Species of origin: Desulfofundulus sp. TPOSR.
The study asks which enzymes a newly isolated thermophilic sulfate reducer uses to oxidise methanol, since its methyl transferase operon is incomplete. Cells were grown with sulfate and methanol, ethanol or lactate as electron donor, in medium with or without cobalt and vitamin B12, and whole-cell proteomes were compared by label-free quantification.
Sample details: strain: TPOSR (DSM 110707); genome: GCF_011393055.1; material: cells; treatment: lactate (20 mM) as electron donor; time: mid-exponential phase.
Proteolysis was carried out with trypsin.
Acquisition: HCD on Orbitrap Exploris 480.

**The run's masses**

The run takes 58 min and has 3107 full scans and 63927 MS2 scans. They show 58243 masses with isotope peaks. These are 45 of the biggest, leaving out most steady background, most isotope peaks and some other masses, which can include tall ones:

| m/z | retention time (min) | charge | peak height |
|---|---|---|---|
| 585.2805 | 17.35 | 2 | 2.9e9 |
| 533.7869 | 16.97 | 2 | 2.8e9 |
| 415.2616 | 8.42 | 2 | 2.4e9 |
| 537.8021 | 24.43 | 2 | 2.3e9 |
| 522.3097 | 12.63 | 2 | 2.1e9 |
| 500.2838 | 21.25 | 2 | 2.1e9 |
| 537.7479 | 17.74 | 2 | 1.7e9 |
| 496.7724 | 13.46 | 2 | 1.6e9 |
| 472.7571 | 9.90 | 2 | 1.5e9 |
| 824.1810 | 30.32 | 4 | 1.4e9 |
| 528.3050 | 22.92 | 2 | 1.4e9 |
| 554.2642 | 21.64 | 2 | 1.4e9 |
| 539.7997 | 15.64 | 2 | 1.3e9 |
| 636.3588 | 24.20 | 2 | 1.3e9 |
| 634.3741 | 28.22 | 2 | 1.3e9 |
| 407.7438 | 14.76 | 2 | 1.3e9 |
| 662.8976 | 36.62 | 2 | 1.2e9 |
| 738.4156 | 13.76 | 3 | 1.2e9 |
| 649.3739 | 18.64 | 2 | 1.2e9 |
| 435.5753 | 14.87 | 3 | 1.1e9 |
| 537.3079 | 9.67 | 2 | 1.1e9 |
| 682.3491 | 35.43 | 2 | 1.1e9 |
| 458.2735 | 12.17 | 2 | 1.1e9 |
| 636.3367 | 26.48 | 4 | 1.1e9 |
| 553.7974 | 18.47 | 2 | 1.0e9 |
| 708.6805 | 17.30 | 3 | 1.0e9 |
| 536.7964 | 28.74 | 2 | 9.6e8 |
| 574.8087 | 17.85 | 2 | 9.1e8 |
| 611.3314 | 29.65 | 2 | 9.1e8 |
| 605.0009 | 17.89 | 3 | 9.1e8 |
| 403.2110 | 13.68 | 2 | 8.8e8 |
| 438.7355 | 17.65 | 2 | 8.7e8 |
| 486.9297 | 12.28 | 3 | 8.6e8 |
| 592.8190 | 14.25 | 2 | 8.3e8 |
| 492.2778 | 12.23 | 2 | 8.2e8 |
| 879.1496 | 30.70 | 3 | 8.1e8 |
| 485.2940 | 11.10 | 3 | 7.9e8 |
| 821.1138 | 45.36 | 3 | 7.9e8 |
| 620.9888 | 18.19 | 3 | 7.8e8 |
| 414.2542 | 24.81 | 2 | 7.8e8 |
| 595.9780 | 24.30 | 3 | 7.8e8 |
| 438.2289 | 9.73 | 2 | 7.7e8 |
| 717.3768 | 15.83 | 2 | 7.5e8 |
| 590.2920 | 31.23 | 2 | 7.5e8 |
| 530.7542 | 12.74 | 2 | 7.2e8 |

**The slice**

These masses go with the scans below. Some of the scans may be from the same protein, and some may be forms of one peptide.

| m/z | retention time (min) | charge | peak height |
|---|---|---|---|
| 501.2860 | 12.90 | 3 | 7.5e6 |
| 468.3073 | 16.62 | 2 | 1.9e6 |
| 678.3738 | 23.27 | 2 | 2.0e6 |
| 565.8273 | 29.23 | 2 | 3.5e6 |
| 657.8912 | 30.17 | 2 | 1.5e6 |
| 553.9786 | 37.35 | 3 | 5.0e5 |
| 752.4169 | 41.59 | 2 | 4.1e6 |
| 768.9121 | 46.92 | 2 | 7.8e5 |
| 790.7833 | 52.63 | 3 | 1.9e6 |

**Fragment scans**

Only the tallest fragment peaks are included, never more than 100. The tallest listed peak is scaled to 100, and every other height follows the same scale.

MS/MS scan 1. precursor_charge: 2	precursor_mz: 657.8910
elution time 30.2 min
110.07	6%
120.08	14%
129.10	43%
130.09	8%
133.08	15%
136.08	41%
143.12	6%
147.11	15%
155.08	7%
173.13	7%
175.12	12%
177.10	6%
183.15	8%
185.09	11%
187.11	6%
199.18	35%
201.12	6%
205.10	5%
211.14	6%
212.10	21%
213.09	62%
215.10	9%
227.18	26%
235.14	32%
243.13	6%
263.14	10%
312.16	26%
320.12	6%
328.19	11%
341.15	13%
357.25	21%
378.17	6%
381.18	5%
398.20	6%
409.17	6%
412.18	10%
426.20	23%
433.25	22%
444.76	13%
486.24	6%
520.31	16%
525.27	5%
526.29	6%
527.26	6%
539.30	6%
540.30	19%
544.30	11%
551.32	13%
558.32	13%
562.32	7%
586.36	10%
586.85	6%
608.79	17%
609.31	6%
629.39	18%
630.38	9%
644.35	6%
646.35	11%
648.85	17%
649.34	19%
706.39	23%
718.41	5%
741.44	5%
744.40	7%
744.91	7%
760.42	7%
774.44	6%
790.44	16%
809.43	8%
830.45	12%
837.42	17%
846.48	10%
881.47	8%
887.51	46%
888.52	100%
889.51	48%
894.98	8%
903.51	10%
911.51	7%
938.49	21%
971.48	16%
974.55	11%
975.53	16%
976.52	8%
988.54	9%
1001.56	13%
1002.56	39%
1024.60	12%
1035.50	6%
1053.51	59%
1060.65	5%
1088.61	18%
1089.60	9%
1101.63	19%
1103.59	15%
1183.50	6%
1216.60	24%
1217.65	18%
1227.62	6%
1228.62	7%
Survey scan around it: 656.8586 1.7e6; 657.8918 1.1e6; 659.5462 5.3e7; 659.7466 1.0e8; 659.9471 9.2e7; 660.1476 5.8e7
Top candidate: LLLEQM[+15.9949]TLPLK [0.90]
From: HepT-like domain-containing protein (SAMN02745219_02083, A0A1M6HQP1, Desulfofundulus thermosubterraneus)
Fragment assignments:
129.10	y1-H2O
199.18	a2
227.18	b2
357.25	y3
1088.61	y9
975.53	y8
147.11	y1
846.48	y7
130.09	y1-NH3
744.40	b6
718.41	y6

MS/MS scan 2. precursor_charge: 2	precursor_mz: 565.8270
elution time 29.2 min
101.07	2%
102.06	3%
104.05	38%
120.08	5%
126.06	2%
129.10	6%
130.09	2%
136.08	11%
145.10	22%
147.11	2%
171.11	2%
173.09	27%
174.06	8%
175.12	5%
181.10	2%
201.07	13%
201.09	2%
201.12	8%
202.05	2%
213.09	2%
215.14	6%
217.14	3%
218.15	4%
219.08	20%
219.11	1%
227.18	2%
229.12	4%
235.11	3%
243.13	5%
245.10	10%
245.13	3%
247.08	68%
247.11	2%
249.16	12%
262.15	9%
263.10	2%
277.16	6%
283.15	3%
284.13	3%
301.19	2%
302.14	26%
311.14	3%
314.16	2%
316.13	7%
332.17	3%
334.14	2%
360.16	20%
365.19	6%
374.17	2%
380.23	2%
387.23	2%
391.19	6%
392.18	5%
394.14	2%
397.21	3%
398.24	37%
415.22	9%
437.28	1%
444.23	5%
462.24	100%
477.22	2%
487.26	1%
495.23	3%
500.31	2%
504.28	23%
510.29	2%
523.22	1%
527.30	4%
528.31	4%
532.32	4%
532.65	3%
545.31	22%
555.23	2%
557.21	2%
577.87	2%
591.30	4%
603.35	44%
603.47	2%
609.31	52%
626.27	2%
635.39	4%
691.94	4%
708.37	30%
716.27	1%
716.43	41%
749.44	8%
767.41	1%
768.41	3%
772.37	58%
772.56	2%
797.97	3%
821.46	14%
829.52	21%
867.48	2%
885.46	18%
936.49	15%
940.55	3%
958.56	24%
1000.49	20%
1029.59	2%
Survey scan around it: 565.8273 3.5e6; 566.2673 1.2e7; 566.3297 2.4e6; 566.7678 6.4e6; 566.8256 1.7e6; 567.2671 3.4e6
Top candidate: TAELLVLESR [0.99]
From: HepT-like domain-containing protein (SAMN02745219_02083, A0A1M6HQP1, Desulfofundulus thermosubterraneus)
Fragment assignments:
603.35	y5
716.43	y6
173.09	b2
302.14	b3
958.56	y8
504.28	y4
145.10	a2
829.52	y7
415.22	b4
262.15	y2
391.19	y3
175.12	y1
528.31	b5
102.06	E immonium
397.21	b4-H2O
245.13	y2-NH3
284.13	b3-H2O
940.55	y8-H2O
387.23	a4
1029.59	y9
510.29	b5-H2O
374.17	y3-NH3
500.31	a5

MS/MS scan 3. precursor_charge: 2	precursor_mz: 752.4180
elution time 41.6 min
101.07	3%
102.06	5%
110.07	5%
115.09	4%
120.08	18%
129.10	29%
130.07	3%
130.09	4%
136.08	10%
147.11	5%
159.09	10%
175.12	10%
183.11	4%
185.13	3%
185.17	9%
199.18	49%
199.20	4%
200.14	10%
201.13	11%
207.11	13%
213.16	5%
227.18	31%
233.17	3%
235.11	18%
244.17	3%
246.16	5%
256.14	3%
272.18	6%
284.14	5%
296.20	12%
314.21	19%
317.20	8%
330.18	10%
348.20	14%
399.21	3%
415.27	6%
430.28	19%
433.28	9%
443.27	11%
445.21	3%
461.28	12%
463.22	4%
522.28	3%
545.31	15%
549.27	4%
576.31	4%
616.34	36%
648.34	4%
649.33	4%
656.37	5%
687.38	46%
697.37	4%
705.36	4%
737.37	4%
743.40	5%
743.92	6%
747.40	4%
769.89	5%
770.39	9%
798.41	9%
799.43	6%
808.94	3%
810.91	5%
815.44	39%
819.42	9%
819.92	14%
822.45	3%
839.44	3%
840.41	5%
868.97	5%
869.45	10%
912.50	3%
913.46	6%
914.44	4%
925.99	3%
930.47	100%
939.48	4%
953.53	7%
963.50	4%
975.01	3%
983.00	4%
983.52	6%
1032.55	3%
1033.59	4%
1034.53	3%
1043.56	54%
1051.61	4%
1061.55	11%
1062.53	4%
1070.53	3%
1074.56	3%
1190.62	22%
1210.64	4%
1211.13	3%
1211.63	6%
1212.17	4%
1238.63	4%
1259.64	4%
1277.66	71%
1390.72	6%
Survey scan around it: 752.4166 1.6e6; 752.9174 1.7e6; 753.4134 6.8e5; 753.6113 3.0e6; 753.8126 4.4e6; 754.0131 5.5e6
Top candidate: ILSFLDQAADLAAR [0.99]
From: Carbon-nitrogen hydrolase family protein (GFC01_06430, A0A6N7IPE7, Desulfofundulus thermobenzoicus)
Fragment assignments:
930.47	y9
1277.66	y12
1043.56	y10
199.18	a2
687.38	y7
815.44	y8
616.34	y6
227.18	b2
1190.62	y11
430.28	y4
314.21	b3
120.08	F immonium
235.11	internal SF
545.31	y5
348.20	internal LSF
207.11	internal SF-CO
461.28	b4
296.20	b3-H2O
443.27	b4-H2O
201.13	internal LS
175.12	y1
330.18	internal LSF-H2O
433.28	a4
798.41	y8-NH3
317.20	y3
913.46	y9-NH3
799.43	b7-H2O
1390.72	y13
246.16	y2
743.40	parent-H2O 2+
183.11	internal LS-H2O
463.22	internal SFLD
1259.64	y12-H2O
101.07	Q immonium
185.13	internal LA
522.28	y10 2+
1074.56	b10

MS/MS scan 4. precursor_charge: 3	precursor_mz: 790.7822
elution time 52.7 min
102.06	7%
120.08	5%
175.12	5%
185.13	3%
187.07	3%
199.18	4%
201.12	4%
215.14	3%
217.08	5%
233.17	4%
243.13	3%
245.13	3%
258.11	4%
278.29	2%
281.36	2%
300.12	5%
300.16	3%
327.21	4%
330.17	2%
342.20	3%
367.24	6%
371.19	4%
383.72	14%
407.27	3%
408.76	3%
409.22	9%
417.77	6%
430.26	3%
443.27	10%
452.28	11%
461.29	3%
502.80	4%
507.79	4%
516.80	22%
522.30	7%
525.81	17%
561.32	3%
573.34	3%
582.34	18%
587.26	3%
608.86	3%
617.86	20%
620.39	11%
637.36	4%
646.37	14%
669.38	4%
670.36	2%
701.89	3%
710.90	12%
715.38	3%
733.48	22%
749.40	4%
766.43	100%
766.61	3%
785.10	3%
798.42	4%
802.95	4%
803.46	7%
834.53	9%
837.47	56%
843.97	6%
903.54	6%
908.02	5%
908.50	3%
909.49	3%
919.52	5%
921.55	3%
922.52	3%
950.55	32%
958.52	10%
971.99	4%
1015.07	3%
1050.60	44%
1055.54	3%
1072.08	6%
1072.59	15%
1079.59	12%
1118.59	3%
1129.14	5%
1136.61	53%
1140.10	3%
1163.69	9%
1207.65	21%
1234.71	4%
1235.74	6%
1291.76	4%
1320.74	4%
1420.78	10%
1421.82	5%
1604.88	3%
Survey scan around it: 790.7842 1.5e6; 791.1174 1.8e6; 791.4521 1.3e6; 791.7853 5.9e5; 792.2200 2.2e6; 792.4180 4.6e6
Top candidate: GIRPPVITSELAGELAPFLSFR [0.99]
From: HepT-like domain-containing protein (SAMN02745219_02083, A0A1M6HQP1, Desulfofundulus thermosubterraneus)
Fragment assignments:
766.43	y6
837.47	y7
1136.61	y10
1050.60	b10
950.55	y8
733.48	b7
516.80	b10-H2O 2+
1207.65	y11
617.86	b12 2+
582.34	b11 2+
525.81	b10 2+
646.37	b13 2+
383.72	y6 2+
1079.59	y9
710.90	b14 2+
620.39	b6
452.28	b9-H2O 2+
1420.78	b14
409.22	y3
1163.69	b11
834.53	b8
102.06	E immonium
522.30	y4
803.46	b16 2+ isotope
903.54	b9-H2O
367.24	b7 2+
417.77	b8 2+
120.08	F immonium
217.08	internal SE
175.12	y1
669.38	y5
327.21	b3
1234.71	b12
637.36	b13-H2O 2+
371.19	internal ELAG
802.95	b16 2+
1320.74	y12
258.11	internal AGE
201.12	internal LS
749.40	y6-NH3
1291.76	b13
1118.59	y10-H2O
573.34	b11-H2O 2+
921.55	b9
245.13	internal PF
243.13	internal EL
185.13	internal LA
408.76	b8-H2O 2+
785.10	parent-NH3 3+
300.16	internal GEL
701.89	b14-H2O 2+
187.07	internal GE
1604.88	b16
608.86	b12-H2O 2+
215.14	internal IT
461.29	b9 2+
330.17	internal SEL

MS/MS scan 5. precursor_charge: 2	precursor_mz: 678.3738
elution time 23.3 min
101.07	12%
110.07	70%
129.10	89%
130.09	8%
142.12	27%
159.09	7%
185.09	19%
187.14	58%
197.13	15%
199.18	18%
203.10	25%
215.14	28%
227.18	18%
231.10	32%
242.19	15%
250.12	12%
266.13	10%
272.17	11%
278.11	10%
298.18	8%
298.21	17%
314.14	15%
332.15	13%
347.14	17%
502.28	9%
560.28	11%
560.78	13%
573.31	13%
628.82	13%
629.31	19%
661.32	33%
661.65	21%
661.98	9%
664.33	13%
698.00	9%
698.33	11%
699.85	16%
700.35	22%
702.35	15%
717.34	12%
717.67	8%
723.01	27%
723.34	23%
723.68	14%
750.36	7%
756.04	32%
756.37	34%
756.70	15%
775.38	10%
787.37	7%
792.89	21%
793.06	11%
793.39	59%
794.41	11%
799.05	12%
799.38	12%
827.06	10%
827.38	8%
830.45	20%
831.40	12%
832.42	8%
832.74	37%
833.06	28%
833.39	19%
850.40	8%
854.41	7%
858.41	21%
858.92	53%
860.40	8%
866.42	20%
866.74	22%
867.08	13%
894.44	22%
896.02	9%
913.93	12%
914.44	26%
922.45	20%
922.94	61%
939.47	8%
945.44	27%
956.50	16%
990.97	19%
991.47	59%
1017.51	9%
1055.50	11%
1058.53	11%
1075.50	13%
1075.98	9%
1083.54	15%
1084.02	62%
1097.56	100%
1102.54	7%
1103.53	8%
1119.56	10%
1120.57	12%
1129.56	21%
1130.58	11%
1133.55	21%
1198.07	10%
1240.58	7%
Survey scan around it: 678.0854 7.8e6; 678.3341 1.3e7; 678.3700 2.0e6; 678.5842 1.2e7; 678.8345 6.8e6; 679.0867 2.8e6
Top candidate: LLALNEEAAAGGAR [0.90]
From: Carbon-nitrogen hydrolase family protein (GFC01_06430, A0A6N7IPE7, Desulfofundulus thermobenzoicus)
Fragment assignments:
945.44	y10
1129.56	y12
227.18	b2
199.18	a2
298.21	b3
702.35	y8
573.31	y7
831.40	y9
1058.53	y11
502.28	y6

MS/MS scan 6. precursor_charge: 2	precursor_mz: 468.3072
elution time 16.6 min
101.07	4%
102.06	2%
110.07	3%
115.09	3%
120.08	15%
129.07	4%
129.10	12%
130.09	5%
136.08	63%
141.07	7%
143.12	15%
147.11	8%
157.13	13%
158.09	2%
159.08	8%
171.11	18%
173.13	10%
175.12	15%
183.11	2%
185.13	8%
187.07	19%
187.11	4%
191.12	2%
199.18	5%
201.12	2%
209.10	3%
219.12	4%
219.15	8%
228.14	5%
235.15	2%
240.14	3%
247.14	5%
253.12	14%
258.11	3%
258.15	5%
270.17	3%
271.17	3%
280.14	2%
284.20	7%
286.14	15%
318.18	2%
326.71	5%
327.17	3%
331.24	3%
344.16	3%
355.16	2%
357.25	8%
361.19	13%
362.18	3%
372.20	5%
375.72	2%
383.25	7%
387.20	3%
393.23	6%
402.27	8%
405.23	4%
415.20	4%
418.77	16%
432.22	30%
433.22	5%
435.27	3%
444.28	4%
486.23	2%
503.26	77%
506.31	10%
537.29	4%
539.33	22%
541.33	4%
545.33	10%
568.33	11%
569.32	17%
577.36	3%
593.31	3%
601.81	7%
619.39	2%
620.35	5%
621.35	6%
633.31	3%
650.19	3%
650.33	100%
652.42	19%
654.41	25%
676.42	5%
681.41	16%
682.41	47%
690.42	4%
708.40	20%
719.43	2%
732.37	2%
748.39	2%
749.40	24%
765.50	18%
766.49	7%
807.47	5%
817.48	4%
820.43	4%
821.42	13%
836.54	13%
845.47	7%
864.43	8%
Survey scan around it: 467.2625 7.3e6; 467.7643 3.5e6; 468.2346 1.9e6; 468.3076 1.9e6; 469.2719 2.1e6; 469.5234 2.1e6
Top candidate: VALIHAAIK [0.99]
From: Carbon-nitrogen hydrolase family protein (GFC01_06430, A0A6N7IPE7, Desulfofundulus thermobenzoicus)
Fragment assignments:
539.33	y5
652.42	y6
765.50	y7
171.11	b2
418.77	y8 2+
143.12	a2
836.54	y8
129.10	y1-H2O
147.11	y1
402.27	y4
383.25	y7 2+
284.20	b3
130.09	y1-NH3
676.42	b7
326.71	y6 2+
110.07	H immonium
270.17	y5 2+
331.24	y3

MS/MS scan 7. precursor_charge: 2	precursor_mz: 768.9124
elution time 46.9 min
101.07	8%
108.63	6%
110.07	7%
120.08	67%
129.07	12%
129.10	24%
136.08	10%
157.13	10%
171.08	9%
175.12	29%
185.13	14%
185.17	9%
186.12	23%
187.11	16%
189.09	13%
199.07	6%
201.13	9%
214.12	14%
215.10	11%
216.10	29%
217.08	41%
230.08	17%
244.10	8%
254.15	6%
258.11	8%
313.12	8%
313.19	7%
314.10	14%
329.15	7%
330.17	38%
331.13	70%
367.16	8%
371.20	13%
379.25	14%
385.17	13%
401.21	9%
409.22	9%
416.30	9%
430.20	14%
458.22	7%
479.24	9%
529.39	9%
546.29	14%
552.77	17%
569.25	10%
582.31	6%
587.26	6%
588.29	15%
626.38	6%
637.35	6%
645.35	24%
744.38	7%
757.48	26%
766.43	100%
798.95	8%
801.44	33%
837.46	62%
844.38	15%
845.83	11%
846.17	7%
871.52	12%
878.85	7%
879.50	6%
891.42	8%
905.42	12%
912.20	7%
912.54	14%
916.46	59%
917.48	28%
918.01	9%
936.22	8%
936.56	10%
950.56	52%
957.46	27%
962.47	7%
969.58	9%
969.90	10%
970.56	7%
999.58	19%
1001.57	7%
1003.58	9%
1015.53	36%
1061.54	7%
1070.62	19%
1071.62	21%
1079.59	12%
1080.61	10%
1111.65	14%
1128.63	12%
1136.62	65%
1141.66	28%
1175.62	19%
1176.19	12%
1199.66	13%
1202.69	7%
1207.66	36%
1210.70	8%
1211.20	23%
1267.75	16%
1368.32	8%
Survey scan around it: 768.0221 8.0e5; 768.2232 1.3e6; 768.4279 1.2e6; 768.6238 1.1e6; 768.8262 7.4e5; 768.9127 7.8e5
Compared with scan 4, the neutral mass is about 833.51 Da lighter. Shared peaks include scan 4's y1, y3, y6, y7, y8, y9, y10 and y11. Moved by the same mass: scan 4's b10 to 217.08 (b2 here), b14 to 587.26 (b6 here).
Top candidate: SELAGELAPFLSFR [0.99]
From: HepT-like domain-containing protein (SAMN02745219_02083, A0A1M6HQP1, Desulfofundulus thermosubterraneus)
Fragment assignments:
766.43	y6
120.08	F immonium
1136.62	y10
837.46	y7
950.56	y8
217.08	b2
330.17	b3
1207.66	y11
1015.53	b10
175.12	y1
371.20	internal ELAG
189.09	a2
1079.59	y9
569.25	b6-H2O
401.21	b4
409.22	y3
258.11	internal AGE
458.22	b5
199.07	b2-H2O
587.26	b6

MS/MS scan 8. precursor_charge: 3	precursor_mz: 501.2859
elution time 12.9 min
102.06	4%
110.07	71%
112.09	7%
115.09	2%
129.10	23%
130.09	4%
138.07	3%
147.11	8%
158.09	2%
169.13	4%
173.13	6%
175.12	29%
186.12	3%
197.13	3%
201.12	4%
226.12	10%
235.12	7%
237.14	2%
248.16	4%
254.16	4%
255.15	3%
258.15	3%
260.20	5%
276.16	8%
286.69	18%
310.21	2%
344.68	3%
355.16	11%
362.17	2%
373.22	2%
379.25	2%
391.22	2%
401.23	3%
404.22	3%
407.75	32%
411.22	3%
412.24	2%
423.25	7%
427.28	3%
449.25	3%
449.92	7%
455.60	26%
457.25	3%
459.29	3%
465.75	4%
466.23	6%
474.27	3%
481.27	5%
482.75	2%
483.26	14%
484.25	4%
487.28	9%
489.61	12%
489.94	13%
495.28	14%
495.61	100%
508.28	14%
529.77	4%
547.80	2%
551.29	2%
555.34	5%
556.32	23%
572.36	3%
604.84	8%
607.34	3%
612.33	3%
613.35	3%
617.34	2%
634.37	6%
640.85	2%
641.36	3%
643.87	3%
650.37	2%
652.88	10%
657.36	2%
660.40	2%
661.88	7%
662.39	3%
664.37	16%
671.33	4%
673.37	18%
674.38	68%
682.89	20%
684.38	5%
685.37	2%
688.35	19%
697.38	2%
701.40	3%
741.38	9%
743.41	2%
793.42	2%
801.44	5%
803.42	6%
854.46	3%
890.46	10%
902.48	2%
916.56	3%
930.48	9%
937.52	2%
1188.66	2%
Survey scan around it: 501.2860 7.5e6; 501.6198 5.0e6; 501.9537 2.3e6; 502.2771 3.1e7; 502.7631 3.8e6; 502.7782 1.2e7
Top candidate: HPRELPAAVERAR [0.90]
From: CoA protein activase (GFC01_12040, A0A6N7IU48, Desulfofundulus thermobenzoicus)
Fragment assignments:
495.61	parent-NH3 3+
110.07	H immonium
674.38	y12-NH3 2+
175.12	y1
455.60	y12 3+
556.32	y10 2+
682.89	y12 2+
664.37	b12 2+
495.28	parent-H2O 3+
112.09	R-NH3 immonium
423.25	y11 3+
235.12	b2
634.37	y11 2+
684.38	y6-NH3
801.44	b7
102.06	E immonium
254.16	internal PR
411.22	internal ELPA
701.40	y6
854.46	b8-H2O
613.35	y5-NH3
401.23	b7 2+
373.22	b3-H2O
391.22	b3
547.80	y10-NH3 2+
158.09	y1-NH3

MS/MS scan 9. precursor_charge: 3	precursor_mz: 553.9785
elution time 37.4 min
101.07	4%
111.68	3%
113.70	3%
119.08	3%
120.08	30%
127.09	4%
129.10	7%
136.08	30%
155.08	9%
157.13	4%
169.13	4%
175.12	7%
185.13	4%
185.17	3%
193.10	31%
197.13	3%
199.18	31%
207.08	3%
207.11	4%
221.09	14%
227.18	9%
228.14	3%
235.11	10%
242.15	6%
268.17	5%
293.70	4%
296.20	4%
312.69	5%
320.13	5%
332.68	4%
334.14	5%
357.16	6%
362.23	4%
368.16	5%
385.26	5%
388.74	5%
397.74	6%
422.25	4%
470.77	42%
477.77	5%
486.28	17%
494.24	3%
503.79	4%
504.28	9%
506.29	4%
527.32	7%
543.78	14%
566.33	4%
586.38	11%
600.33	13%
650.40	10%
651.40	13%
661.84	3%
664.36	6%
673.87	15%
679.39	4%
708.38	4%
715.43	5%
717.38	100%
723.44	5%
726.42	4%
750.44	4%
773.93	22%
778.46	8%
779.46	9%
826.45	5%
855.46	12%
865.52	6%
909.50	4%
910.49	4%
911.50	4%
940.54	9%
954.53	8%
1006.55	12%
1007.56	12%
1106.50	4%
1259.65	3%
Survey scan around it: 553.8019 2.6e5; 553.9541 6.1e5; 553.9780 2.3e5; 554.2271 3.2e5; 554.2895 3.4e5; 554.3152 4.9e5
Against scan 3, this peptide measures about 156.09 Da heavier. Shared peaks include scan 3's b2 and y1. Moved by the same mass, divided by the ion's charge: scan 3's y4 to 586.38 (y5 here), y10 2+ to 600.33 (y11 2+ here).
Top candidate: ILSFLDQAADLAARR [0.99]
From: Carbon-nitrogen hydrolase family protein (GFC01_06430, A0A6N7IPE7, Desulfofundulus thermobenzoicus)
Fragment assignments:
717.38	y13 2+
199.18	a2
120.08	F immonium
773.93	y14 2+
486.28	y9 2+
673.87	y12 2+
543.78	y10 2+
600.33	y11 2+
586.38	y5
235.11	internal SF
227.18	b2
175.12	y1
477.77	y9-NH3 2+
826.45	y8-NH3
708.38	y13-H2O 2+
185.13	internal LA
422.25	y8 2+
157.13	internal LA-CO
101.07	Q immonium
207.11	internal SF-CO
296.20	b3-H2O
293.70	y5 2+

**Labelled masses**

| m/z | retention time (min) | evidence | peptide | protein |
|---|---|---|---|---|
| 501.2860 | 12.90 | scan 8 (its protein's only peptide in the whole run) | HPRELPAAVERAR | CoA protein activase (A0A6N7IU48) (rests on one peptide) |
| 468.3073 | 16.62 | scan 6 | VALIHAAIK | Carbon-nitrogen hydrolase family protein (A0A6N7IPE7) |
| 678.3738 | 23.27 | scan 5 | LLALNEEAAAGGAR | Carbon-nitrogen hydrolase family protein (A0A6N7IPE7) |
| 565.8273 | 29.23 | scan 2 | TAELLVLESR | HepT-like domain-containing protein (A0A1M6HQP1) |
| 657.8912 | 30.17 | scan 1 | LLLEQM[+15.9949]TLPLK | HepT-like domain-containing protein (A0A1M6HQP1) |
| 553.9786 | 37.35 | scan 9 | ILSFLDQAADLAARR | Carbon-nitrogen hydrolase family protein (A0A6N7IPE7) |
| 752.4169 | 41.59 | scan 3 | ILSFLDQAADLAAR | Carbon-nitrogen hydrolase family protein (A0A6N7IPE7) |
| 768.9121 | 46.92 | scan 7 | SELAGELAPFLSFR | HepT-like domain-containing protein (A0A1M6HQP1) |
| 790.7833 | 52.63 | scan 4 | GIRPPVITSELAGELAPFLSFR | HepT-like domain-containing protein (A0A1M6HQP1) |

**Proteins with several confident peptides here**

- Scans 1, 2, 4 and 7: 4 peptides of HepT-like domain-containing protein (SAMN02745219_02083, A0A1M6HQP1, Desulfofundulus thermosubterraneus). These scans cover residues 3-12 and 83-115 of its 173 residues.
- Scans 3, 5, 6 and 9: 4 peptides of Carbon-nitrogen hydrolase family protein (GFC01_06430, A0A6N7IPE7, Desulfofundulus thermobenzoicus). These scans cover residues 7-15, 26-39 and 313-327 of its 558 residues.